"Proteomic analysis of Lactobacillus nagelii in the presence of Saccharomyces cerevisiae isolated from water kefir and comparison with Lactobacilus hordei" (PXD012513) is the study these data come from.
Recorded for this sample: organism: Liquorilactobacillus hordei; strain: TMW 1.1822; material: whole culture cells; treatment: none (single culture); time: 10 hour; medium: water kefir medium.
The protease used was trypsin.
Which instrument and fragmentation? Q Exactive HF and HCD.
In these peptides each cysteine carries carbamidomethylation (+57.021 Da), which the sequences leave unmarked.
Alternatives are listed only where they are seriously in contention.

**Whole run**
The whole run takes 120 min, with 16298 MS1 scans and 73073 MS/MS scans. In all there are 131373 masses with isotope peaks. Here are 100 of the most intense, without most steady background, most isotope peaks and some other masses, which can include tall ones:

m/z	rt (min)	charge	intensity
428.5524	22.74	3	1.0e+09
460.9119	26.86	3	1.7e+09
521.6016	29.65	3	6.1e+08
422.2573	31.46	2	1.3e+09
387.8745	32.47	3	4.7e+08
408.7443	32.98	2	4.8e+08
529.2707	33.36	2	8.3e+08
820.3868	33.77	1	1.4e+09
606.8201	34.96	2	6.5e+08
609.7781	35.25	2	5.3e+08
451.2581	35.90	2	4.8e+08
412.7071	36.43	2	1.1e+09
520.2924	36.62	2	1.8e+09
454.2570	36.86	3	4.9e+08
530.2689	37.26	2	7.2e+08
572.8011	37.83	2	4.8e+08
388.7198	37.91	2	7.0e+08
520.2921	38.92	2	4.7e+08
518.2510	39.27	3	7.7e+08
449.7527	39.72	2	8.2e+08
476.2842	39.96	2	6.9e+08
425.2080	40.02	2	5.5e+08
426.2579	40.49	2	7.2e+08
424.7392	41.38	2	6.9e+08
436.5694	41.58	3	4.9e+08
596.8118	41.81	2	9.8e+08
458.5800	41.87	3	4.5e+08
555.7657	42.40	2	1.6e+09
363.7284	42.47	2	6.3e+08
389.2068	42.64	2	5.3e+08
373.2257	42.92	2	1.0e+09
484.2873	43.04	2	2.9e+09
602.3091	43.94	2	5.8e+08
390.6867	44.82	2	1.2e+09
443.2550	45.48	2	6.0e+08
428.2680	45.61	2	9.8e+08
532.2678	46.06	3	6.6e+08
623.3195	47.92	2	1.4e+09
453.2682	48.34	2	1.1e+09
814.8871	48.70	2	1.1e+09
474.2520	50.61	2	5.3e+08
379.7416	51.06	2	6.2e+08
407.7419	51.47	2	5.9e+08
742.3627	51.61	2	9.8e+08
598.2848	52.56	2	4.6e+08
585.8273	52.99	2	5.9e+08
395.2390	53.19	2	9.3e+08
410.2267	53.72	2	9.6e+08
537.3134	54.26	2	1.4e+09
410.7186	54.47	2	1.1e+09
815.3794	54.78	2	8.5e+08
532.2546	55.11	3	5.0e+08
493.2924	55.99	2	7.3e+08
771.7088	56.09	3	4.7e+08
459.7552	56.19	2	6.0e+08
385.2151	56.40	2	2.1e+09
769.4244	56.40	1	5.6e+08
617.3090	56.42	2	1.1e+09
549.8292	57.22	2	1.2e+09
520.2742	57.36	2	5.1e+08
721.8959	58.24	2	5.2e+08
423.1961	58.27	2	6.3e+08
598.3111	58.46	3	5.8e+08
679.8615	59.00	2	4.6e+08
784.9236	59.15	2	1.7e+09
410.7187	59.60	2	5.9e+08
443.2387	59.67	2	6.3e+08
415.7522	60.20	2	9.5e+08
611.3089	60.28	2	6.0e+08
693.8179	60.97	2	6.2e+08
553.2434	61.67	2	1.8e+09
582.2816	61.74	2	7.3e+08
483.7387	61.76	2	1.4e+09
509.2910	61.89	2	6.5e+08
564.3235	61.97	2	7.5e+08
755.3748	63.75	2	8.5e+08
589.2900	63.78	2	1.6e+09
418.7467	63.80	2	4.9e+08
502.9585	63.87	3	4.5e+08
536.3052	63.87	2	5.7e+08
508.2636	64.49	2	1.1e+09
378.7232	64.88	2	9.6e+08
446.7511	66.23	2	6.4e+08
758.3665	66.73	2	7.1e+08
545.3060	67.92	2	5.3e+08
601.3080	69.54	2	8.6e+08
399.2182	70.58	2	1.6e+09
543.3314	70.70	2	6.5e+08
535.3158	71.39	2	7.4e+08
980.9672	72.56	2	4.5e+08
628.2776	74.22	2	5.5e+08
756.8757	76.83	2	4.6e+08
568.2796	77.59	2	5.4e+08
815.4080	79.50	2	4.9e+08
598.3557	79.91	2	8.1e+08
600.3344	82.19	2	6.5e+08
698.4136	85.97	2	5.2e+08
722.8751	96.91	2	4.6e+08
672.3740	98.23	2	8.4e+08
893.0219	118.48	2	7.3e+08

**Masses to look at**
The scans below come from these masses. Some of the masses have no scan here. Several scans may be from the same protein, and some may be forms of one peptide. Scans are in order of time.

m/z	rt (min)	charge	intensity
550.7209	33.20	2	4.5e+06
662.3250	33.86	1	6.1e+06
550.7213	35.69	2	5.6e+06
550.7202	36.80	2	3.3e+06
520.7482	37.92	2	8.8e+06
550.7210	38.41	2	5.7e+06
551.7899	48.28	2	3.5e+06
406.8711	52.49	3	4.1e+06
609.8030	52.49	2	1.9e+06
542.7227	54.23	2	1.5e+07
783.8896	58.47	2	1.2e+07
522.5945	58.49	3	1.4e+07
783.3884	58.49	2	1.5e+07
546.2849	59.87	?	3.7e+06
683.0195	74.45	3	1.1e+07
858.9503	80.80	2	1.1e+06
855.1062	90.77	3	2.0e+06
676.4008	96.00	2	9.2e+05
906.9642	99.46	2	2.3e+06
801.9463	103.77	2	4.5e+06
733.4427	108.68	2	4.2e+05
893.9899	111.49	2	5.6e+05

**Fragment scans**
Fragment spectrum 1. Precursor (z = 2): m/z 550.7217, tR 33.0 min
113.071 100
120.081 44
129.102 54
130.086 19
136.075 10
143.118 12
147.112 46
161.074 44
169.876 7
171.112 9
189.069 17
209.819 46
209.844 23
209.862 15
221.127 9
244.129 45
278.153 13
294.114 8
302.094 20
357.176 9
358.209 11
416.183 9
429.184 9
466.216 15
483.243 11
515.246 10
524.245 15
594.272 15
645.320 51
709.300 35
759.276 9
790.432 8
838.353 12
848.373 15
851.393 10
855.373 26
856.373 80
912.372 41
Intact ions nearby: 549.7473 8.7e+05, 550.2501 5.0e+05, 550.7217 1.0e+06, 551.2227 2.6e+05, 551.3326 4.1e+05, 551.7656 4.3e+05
Hits:
1) GMGNM[+15.9949]QGMMK, 0.99
Protein: Nucleoid-associated protein BSQ49_02880 (BSQ49_02880, A0A3S6QRW0, Liquorilactobacillus hordei)
Fragment annotation: 129.102 = y1-H2O; 147.112 = y1; 161.074 = a2; 912.372 = y8; 130.086 = y1-NH3; 189.069 = b2; 848.373 = y8-CH4SO; 466.216 = y4; 594.272 = y5; 278.153 = y2

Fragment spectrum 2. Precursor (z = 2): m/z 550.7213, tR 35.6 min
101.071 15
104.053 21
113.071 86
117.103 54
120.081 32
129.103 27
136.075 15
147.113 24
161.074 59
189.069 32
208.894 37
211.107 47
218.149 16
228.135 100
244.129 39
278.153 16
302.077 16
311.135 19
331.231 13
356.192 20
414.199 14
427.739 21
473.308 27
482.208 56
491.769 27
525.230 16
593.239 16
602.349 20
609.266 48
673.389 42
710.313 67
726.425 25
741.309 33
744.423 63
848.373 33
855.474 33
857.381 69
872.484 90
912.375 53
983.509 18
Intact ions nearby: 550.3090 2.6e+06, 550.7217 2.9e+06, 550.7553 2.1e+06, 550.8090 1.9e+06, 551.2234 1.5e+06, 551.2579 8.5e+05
The same precursor as scan 1, but 3 min later. A modification may sit on another residue here, which would move the fragments between the two sites. Shared peaks include that scan's b2, y1, y2 and y8.
Hits:
1) GMGNMQGM[+15.9949]MK, 0.90
2) GMGNMQGMM[+15.9949]K, 0.10
Positional isomers that this scan does not fully resolve.
Protein: Nucleoid-associated protein BSQ49_02880 (BSQ49_02880, A0A3S6QRW0, Liquorilactobacillus hordei)
Fragment annotation (top candidate): 161.074 = a2; 482.208 = y4; 912.375 = y8; 741.309 = y6; 848.373 = y8-CH4SO; 189.069 = b2; 129.103 = y1-H2O; 147.113 = y1; 104.053 = imm(M); 593.239 = y5-NH3; 278.153 = y2; 101.071 = imm(Q)
Probably co-isolated: VQQAAEAALAK, 2+, precursor 550.31. Ions: 218.149 = y2; 228.135 = b2; 331.231 = y3; 356.192 = b3; 473.308 = y5; 602.349 = y6; 673.389 = y7; 744.423 = y8; 872.484 = y9

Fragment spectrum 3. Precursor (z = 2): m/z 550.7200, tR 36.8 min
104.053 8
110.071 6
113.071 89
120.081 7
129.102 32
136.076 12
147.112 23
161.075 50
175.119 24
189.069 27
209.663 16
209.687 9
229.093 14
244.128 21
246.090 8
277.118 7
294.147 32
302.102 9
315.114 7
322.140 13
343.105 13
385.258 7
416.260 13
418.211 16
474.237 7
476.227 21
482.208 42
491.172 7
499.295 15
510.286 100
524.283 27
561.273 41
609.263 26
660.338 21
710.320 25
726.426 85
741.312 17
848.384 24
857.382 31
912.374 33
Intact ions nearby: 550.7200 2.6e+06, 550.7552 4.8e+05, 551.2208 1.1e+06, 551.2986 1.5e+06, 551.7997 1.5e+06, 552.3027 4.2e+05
The same precursor as scan 2. A modification may sit on another residue here, which would move the fragments between the two sites. The peaks in common include scan 2's b2, y1, y4, y6 and y8.
Hits:
1) GMGNMQGMM[+15.9949]K, 0.95
2) GMGNMQGM[+15.9949]MK, 0.05
Positional isomers that this scan does not fully resolve.
Protein: Nucleoid-associated protein BSQ49_02880 (BSQ49_02880, A0A3S6QRW0, Liquorilactobacillus hordei)
Fragment annotation (top candidate): 161.075 = a2; 482.208 = y4; 912.374 = y8; 294.147 = y2; 129.102 = y1-H2O; 189.069 = b2; 147.112 = y1; 741.312 = y6; 418.211 = y4-CH4SO; 343.105 = b4-NH3; 246.090 = b3; 104.053 = imm(M); 277.118 = y2-NH3; 491.172 = b5

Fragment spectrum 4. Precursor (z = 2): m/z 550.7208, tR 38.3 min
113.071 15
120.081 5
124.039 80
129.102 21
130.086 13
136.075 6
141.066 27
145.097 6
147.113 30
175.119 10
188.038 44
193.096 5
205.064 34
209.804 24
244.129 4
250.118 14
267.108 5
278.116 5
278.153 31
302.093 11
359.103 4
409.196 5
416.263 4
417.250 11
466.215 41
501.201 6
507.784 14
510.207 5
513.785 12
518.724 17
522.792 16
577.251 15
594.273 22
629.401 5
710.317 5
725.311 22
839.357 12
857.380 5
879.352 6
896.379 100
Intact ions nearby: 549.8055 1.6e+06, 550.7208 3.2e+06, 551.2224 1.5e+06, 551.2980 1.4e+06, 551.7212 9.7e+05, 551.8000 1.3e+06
Same precursor as scan 1, but 5 min later. A modification may sit on another residue here, which would move the fragments between the two sites. Shared peaks include scan 1's y1, y2, y4 and y5.
Hits:
1) GM[+15.9949]GNMQGMMK, 0.99
Protein: Nucleoid-associated protein BSQ49_02880 (BSQ49_02880, A0A3S6QRW0, Liquorilactobacillus hordei)
Fragment annotation: 896.379 = y8; 466.215 = y4; 205.064 = b2; 278.153 = y2; 147.113 = y1; 141.066 = b2-CH4SO; 725.311 = y6; 594.273 = y5; 129.102 = y1-H2O; 518.724 = precursor-CH4SO++; 577.251 = y5-NH3; 130.086 = y1-NH3; 839.357 = y7; 879.352 = y8-NH3; 409.196 = y3; 359.103 = b4-NH3

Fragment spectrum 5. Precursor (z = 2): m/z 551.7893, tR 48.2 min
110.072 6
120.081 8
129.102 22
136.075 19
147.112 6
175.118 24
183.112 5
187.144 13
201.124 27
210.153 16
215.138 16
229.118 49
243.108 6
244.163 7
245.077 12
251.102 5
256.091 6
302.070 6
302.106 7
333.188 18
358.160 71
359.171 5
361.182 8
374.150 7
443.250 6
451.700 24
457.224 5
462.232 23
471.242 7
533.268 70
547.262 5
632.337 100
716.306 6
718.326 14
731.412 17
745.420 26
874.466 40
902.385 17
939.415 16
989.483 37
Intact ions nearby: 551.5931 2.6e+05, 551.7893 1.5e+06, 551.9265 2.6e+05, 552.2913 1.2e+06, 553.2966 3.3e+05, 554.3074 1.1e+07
Hits:
1) IDEIVAESAR, 0.98
Protein: Heat-inducible transcription repressor HrcA (hrcA, A0A3S6QPI4, Liquorilactobacillus hordei)
Fragment annotation: 632.337 = y6; 358.160 = b3; 533.268 = y5; 229.118 = b2; 874.466 = y8; 989.483 = y9; 201.124 = a2; 745.420 = y7; 175.118 = y1; 462.232 = y4; 333.188 = y3; 245.077 = int. DE; 471.242 = b4; 443.250 = a4

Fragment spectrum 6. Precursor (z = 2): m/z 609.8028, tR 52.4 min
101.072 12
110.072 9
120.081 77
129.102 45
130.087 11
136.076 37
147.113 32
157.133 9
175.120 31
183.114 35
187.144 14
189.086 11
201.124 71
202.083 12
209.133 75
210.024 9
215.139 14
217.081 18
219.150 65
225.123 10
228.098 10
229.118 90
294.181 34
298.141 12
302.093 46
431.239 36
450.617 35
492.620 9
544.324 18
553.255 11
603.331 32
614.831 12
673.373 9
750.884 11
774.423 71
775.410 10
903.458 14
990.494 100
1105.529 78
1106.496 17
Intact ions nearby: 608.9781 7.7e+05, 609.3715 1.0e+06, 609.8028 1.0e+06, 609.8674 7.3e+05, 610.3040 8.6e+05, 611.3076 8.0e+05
Hits:
1) IDSETELHFK, 0.99
Protein: TlyA family rRNA (Cytidine-2'-O)-methyltransferase (BSQ49_06810, A0A3Q8C9L6, Liquorilactobacillus hordei)
Fragment annotation: 990.494 = y8; 229.118 = b2; 1105.529 = y9; 120.081 = imm(F); 774.423 = y6; 201.124 = a2; 129.102 = y1-H2O; 431.239 = y3; 294.181 = y2; 147.113 = y1; 544.324 = y4; 217.081 = int. SE; 903.458 = y7; 298.141 = b3-H2O; 189.086 = int. SE-CO; 130.087 = y1-NH3; 553.255 = y9++; 673.373 = y5; 110.072 = imm(H)

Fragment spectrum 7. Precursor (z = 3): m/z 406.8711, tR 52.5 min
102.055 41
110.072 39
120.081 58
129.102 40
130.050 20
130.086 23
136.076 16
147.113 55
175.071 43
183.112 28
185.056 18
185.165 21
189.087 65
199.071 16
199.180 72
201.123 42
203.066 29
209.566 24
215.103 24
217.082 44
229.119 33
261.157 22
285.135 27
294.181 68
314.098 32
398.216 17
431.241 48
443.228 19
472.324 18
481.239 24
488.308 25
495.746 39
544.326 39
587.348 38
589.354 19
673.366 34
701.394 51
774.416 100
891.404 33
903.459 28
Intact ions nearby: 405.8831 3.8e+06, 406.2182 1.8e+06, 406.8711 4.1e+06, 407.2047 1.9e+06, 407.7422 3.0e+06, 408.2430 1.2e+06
The same neutral mass as scan 6, in a different charge state and at about the same time. Recurring here: scan 6's b2, y1, y2, y3, y4, y5, y6 and y7.
Hits:
1) IDSETELHFK, 0.99
Protein: TlyA family rRNA (Cytidine-2'-O)-methyltransferase (BSQ49_06810, A0A3Q8C9L6, Liquorilactobacillus hordei)
Fragment annotation: 774.416 = y6; 294.181 = y2; 189.087 = int. SE-CO; 120.081 = imm(F); 147.113 = y1; 431.241 = y3; 217.082 = int. SE; 175.071 = int. DS-CO; 201.123 = a2; 102.055 = imm(E); 129.102 = y1-H2O; 110.072 = imm(H); 544.326 = y4; 495.746 = y8++; 673.366 = y5; 229.119 = b2; 203.066 = int. DS; 903.459 = y7; 285.135 = int. HF; 481.239 = int. TELH; 130.086 = y1-NH3; 443.228 = y7-H2O++; 185.056 = int. DS-H2O; 398.216 = int. LHF; 199.071 = int. SE-H2O

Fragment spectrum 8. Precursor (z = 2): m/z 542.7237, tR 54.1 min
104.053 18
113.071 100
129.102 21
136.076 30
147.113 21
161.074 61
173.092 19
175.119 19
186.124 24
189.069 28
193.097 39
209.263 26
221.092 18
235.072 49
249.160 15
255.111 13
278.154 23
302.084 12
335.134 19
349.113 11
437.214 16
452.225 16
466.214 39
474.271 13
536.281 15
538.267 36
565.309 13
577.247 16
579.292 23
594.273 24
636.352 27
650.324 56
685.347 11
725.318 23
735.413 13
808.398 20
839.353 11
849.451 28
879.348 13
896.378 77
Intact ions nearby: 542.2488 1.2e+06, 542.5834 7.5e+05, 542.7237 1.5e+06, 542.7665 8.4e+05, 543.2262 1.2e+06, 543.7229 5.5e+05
Relative to scan 3, this peptide measures about 15.99 Da lighter. The peaks in common include that scan's b2 and y1. Moved by the same mass: that scan's y2 to 278.154, y4 to 466.214, y6 to 725.318, y8 to 896.378.
Hits:
1) GMGNMQGMMK, 0.99
Protein: Nucleoid-associated protein BSQ49_02880 (BSQ49_02880, A0A3S6QRW0, Liquorilactobacillus hordei)
Fragment annotation: 896.378 = y8; 161.074 = a2; 466.214 = y4; 189.069 = b2; 594.273 = y5; 725.318 = y6; 278.154 = y2; 129.102 = y1-H2O; 147.113 = y1; 104.053 = imm(M); 577.247 = y5-NH3; 879.348 = y8-NH3; 839.353 = y7

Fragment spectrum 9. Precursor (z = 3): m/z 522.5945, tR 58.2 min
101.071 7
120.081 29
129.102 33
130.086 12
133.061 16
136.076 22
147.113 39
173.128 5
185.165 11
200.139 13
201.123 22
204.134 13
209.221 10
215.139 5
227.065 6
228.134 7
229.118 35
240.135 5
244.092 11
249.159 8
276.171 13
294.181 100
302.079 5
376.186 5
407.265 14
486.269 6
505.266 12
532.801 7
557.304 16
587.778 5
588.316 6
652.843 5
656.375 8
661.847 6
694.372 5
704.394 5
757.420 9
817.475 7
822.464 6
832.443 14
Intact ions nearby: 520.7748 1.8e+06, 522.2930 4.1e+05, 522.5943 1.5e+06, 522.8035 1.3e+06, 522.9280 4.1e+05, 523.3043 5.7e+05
Hits:
1) DQEELEKTEFIGK, 0.99
Protein: Nucleoid-associated protein BSQ49_02880 (BSQ49_02880, A0A3S6QRW0, Liquorilactobacillus hordei)
Fragment annotation: 147.113 = y1; 129.102 = y1-H2O; 120.081 = imm(F); 204.134 = y2; 130.086 = y1-NH3; 244.092 = b2; 101.071 = imm(Q); 532.801 = y9++; 822.464 = y7; 588.316 = y10-H2O++; 227.065 = b2-NH3; 661.847 = y11++; 694.372 = y6; 652.843 = y11-H2O++

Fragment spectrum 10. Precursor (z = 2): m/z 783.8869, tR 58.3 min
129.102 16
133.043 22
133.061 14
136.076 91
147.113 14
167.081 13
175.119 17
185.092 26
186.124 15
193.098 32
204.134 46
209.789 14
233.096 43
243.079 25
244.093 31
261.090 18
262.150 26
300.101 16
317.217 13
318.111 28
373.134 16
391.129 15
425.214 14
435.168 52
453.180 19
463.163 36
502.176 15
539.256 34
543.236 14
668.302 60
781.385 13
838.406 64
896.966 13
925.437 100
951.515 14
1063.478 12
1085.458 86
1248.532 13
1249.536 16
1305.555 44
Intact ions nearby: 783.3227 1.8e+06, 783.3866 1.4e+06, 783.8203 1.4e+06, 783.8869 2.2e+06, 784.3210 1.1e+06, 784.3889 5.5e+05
Hits:
1) DQEELEKTEFIGK as its M+1 isotope, 0.99
Protein: Nucleoid-associated protein BSQ49_02880 (BSQ49_02880, A0A3S6QRW0, Liquorilactobacillus hordei)
Fragment annotation: 1085.458 = b9-NH3; 204.134 = y2; 244.093 = b2; 373.134 = b3; 129.102 = y1-H2O; 502.176 = b4; 186.124 = y2-H2O; 951.515 = y8; 147.113 = y1; 543.236 = b9-NH3++; 317.217 = y3

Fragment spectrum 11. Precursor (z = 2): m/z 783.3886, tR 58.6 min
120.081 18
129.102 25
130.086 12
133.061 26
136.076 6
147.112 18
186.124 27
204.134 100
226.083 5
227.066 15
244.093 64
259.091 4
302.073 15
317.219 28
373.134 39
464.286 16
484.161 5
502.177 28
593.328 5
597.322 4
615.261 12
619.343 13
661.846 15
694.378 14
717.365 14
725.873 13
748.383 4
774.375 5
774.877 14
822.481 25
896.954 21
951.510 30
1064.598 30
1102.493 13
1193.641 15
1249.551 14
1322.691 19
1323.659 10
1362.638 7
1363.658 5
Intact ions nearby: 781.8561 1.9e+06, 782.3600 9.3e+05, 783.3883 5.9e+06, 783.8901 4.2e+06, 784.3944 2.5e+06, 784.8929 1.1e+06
The same neutral mass as scan 9, in a different charge state and at about the same time. Recurring here: scan 9's b2, y1, y2, y6 and y11++.
Hits:
1) DQEELEKTEFIGK, 0.99
Protein: Nucleoid-associated protein BSQ49_02880 (BSQ49_02880, A0A3S6QRW0, Liquorilactobacillus hordei)
Fragment annotation: 204.134 = y2; 244.093 = b2; 373.134 = b3; 951.510 = y8; 1064.598 = y9; 502.177 = b4; 317.219 = y3; 186.124 = y2-H2O; 129.102 = y1-H2O; 1322.691 = y11; 147.112 = y1; 120.081 = imm(F); 464.286 = y4; 227.066 = b2-NH3; 1193.641 = y10; 661.846 = y11++; 694.378 = y6; 1249.551 = b10; 774.877 = precursor-NH3++; 717.365 = y12-NH3++; 725.873 = y12++; 1102.493 = b9; 130.086 = y1-NH3; 615.261 = b5; 1362.638 = b11; 226.083 = b2-H2O; 774.375 = precursor-H2O++; 593.328 = y5; 484.161 = b4-H2O; 597.322 = y10++; 259.091 = int. EE

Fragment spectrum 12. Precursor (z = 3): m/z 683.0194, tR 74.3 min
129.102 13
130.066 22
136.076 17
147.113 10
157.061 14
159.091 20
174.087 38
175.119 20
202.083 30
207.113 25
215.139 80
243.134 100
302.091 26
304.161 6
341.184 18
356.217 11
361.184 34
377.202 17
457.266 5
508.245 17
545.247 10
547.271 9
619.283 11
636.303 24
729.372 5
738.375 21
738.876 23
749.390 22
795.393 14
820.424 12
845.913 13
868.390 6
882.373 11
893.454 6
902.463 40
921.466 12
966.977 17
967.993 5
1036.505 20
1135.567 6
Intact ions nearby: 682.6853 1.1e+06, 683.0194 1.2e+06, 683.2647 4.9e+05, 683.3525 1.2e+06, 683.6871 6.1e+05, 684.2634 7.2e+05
Hits: unknown
Part of the spectrum fits: IELTNPDKVDTAIQMTEK, 3+, precursor 682.69. Ions: 147.113 = y1; 243.134 = b2; 356.217 = b3; 377.202 = y3; 457.266 = b4; 508.245 = y4; 636.303 = y5; 749.390 = y6; 820.424 = y7; 921.466 = y8; 1036.505 = y9; 1135.567 = y10

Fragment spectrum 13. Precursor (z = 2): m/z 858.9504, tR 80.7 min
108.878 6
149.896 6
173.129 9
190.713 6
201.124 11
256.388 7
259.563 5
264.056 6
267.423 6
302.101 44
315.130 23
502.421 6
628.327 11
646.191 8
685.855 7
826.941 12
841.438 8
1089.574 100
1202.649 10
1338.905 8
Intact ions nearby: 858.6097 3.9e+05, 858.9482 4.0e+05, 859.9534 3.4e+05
Hits:
1) SLGEQLPMQVSSATIR, 0.60
Protein: Heat-inducible transcription repressor HrcA (hrcA, A0A3S6QPI4, Liquorilactobacillus hordei), if the peptide is right
Fragment annotation: 1089.574 = y10; 315.130 = int. GEQ; 628.327 = b6; 201.124 = b2; 1202.649 = y11; 173.129 = a2

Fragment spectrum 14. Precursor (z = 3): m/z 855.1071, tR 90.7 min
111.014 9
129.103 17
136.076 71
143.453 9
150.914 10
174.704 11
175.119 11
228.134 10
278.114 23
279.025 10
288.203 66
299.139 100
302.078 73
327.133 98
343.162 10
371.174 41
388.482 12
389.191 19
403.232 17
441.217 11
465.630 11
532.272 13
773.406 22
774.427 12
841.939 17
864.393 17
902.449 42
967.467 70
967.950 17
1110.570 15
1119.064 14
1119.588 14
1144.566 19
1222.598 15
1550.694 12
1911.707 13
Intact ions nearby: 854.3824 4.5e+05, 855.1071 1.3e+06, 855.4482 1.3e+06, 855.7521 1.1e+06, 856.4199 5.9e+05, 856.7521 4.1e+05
Hits:
1) YYIDNLVKPDVVNQEQLEDIR, 0.90
Protein: Heat-inducible transcription repressor HrcA (hrcA, A0A3S6QPI4, Liquorilactobacillus hordei)
Fragment annotation: 299.139 = a2; 327.133 = b2; 136.076 = imm(Y); 288.203 = y2; 902.449 = y7; 773.406 = y6; 1144.566 = y9; 841.939 = y14++; 403.232 = y3; 1110.570 = y19-NH3++; 532.272 = y4; 175.119 = y1; 343.162 = int. IDN; 228.134 = int. NL

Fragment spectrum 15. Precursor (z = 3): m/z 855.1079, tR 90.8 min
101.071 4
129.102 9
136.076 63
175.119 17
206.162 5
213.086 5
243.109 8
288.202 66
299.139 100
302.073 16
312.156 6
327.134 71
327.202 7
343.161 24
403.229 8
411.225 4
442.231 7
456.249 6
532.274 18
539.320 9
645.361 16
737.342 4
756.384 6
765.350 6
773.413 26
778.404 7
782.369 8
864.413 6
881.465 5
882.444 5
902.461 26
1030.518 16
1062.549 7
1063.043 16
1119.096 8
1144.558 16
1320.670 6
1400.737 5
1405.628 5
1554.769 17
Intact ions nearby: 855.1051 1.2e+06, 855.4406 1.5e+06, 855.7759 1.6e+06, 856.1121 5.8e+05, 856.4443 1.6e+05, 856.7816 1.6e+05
Same precursor as scan 14 and at about the same time. The peaks in common include scan 14's b2, y1, y2, y3, y4, y6, y7 and y9.
Hits:
1) YYIDNLVKPDVVNQEQLEDIR, 0.99
Protein: Heat-inducible transcription repressor HrcA (hrcA, A0A3S6QPI4, Liquorilactobacillus hordei)
Fragment annotation: 299.139 = a2; 327.134 = b2; 288.202 = y2; 136.076 = imm(Y); 773.413 = y6; 902.461 = y7; 343.161 = int. IDN; 532.274 = y4; 1554.769 = y13; 175.119 = y1; 1144.558 = y9; 1063.043 = y18++ isotope; 1030.518 = y8; 645.361 = y5; 403.229 = y3; 782.369 = b6; 1119.096 = y19++; 243.109 = int. NQ; 442.231 = int. DNLV; 327.202 = int. NLV; 1062.549 = y18++; 1320.670 = b11; 756.384 = y6-NH3; 864.413 = b7-NH3; 312.156 = int. PDV; 765.350 = b6-NH3; 213.086 = int. PD; 411.225 = int. PDVV; 101.071 = imm(Q)

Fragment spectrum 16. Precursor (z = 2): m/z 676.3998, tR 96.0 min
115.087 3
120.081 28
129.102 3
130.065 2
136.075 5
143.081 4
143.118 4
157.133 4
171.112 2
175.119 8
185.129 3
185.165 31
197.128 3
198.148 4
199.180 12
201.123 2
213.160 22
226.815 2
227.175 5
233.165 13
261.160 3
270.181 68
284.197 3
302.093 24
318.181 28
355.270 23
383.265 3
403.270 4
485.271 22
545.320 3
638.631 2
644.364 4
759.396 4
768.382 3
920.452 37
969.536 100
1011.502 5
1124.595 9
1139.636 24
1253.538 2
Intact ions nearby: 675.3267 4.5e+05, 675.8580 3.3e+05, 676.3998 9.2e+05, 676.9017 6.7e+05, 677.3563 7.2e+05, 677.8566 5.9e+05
Hits:
1) IVGLPLDQVIER, 0.99
Protein: Heat-inducible transcription repressor HrcA (hrcA, A0A3S6QPI4, Liquorilactobacillus hordei)
Fragment annotation: 969.536 = y8; 270.181 = b3; 185.165 = a2; 1139.636 = y10; 355.270 = a4; 485.271 = y8++; 213.160 = b2; 175.119 = y1; 759.396 = y6; 644.364 = y5; 143.118 = int. GL-CO; 383.265 = b4; 171.112 = int. GL

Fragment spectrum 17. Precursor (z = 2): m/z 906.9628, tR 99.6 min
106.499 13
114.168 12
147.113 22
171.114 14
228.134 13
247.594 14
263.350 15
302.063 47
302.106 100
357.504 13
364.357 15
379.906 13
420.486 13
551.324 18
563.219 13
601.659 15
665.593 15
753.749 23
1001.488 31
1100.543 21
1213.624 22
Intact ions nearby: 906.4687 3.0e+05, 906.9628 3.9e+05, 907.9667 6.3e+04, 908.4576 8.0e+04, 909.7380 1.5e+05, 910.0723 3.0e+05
Hits:
1) INNQELVESAYTVFGK as its M+1 isotope, 0.90
Protein: TlyA family rRNA (Cytidine-2'-O)-methyltransferase (BSQ49_06810, A0A3Q8C9L6, Liquorilactobacillus hordei)
Fragment annotation: 1001.488 = y9; 1213.624 = y11; 147.113 = y1; 1100.543 = y10; 551.324 = y5; 228.134 = b2

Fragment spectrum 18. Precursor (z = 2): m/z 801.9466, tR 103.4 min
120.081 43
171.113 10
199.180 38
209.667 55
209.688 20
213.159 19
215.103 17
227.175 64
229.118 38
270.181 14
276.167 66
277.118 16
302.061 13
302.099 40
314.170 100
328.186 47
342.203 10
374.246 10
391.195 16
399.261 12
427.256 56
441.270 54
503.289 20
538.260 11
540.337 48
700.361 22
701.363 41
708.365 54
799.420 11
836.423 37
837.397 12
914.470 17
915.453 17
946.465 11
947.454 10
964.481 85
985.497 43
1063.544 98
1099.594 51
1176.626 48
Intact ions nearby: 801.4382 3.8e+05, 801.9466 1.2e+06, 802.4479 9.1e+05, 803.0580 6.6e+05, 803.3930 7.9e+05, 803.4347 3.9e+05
Hits:
1) VDVLLVQQGLFDTR, 0.99
Protein: TlyA family rRNA (Cytidine-2'-O)-methyltransferase (BSQ49_06810, A0A3Q8C9L6, Liquorilactobacillus hordei)
Fragment annotation: 314.170 = b3; 1063.544 = y9; 964.481 = y8; 276.167 = y2; 227.175 = int. LL; 427.256 = b4; 441.270 = int. DVLL; 708.365 = y6; 540.337 = b5; 1176.626 = y10; 328.186 = int. DVL; 120.081 = imm(F); 199.180 = int. LL-CO; 836.423 = y7; 213.159 = int. VL; 215.103 = b2; 391.195 = y3; 399.261 = a4; 538.260 = y4; 946.465 = y8-H2O; 947.454 = y8-NH3; 171.113 = int. GL

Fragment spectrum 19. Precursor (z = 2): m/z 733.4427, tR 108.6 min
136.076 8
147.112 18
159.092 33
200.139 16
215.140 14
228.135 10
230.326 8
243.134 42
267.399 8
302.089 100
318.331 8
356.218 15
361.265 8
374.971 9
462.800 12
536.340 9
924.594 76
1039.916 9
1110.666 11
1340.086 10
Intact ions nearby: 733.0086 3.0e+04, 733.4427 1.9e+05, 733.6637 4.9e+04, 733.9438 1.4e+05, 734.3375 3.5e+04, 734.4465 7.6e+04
Hits:
1) EIIWPQNVILIK, 0.85
Protein: ClC family H(+)/Cl(-) exchange transporter (BSQ49_05925, A0A3Q8CLX3, Liquorilactobacillus hordei)
Fragment annotation: 924.594 = y8; 243.134 = b2; 159.092 = imm(W); 147.112 = y1; 356.218 = b3; 215.140 = a2; 462.800 = y8++; 1110.666 = y9

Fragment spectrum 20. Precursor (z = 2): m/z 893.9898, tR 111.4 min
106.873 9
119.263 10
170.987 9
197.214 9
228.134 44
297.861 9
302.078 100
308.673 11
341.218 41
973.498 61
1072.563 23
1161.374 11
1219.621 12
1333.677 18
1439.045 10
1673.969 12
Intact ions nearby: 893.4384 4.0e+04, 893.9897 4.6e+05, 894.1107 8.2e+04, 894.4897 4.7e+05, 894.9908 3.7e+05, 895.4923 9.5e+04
Hits:
1) LNLLNFVGEADVNQIK, 0.90
Protein: Heat-inducible transcription repressor HrcA (hrcA, A0A3S6QPI4, Liquorilactobacillus hordei)
Fragment annotation: 973.498 = y9; 228.134 = b2; 341.218 = b3; 1072.563 = y10; 1333.677 = y12; 1219.621 = y11

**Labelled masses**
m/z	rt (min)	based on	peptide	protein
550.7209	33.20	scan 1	GMGNM[+15.9949]QGMMK	Nucleoid-associated protein BSQ49_02880 (A0A3S6QRW0)
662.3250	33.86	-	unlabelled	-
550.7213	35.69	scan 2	GMGNMQGM[+15.9949]MK (site uncertain)	Nucleoid-associated protein BSQ49_02880 (A0A3S6QRW0)
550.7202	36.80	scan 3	GMGNMQGMM[+15.9949]K (site uncertain)	Nucleoid-associated protein BSQ49_02880 (A0A3S6QRW0)
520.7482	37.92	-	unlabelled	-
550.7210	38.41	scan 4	GM[+15.9949]GNMQGMMK	Nucleoid-associated protein BSQ49_02880 (A0A3S6QRW0)
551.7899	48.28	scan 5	IDEIVAESAR	hrcA
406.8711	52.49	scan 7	IDSETELHFK	TlyA family rRNA (Cytidine-2'-O)-methyltransferase (A0A3Q8C9L6)
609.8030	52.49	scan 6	IDSETELHFK	TlyA family rRNA (Cytidine-2'-O)-methyltransferase (A0A3Q8C9L6)
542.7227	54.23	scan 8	GMGNMQGMMK	Nucleoid-associated protein BSQ49_02880 (A0A3S6QRW0)
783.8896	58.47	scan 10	DQEELEKTEFIGK as its M+1 isotope	Nucleoid-associated protein BSQ49_02880 (A0A3S6QRW0)
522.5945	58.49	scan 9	DQEELEKTEFIGK	Nucleoid-associated protein BSQ49_02880 (A0A3S6QRW0)
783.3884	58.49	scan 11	DQEELEKTEFIGK	Nucleoid-associated protein BSQ49_02880 (A0A3S6QRW0)
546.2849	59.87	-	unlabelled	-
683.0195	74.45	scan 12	unlabelled	-
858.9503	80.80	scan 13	SLGEQLPMQVSSATIR (uncertain)	hrcA, if the peptide is right
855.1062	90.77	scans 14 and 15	YYIDNLVKPDVVNQEQLEDIR	hrcA
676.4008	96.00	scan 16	IVGLPLDQVIER	hrcA
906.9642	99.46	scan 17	INNQELVESAYTVFGK as its M+1 isotope	TlyA family rRNA (Cytidine-2'-O)-methyltransferase (A0A3Q8C9L6)
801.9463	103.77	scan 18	VDVLLVQQGLFDTR	TlyA family rRNA (Cytidine-2'-O)-methyltransferase (A0A3Q8C9L6)
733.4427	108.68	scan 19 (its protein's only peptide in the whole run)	EIIWPQNVILIK	ClC family H(+)/Cl(-) exchange transporter (A0A3Q8CLX3) (rests on one peptide)
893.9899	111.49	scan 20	LNLLNFVGEADVNQIK	hrcA

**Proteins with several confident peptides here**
- Scans 1, 2, 3, 4, 8, 9, 10 and 11: 2 peptides of Nucleoid-associated protein BSQ49_02880 (BSQ49_02880, A0A3S6QRW0, Liquorilactobacillus hordei). These scans cover residues 3-12 and 24-36 of its 103 residues.
- Scans 5, 14, 15, 16 and 20: 4 peptides of Heat-inducible transcription repressor HrcA (hrcA, A0A3S6QPI4, Liquorilactobacillus hordei). These scans cover residues 73-93, 103-112, 185-196 and 236-251 of its 344 residues. Scan 13 may belong here too.
- Scans 6, 7, 17 and 18: 3 peptides of TlyA family rRNA (Cytidine-2'-O)-methyltransferase (BSQ49_06810, A0A3Q8C9L6, Liquorilactobacillus hordei). These scans cover residues 6-19, 46-55 and 256-271 of its 271 residues.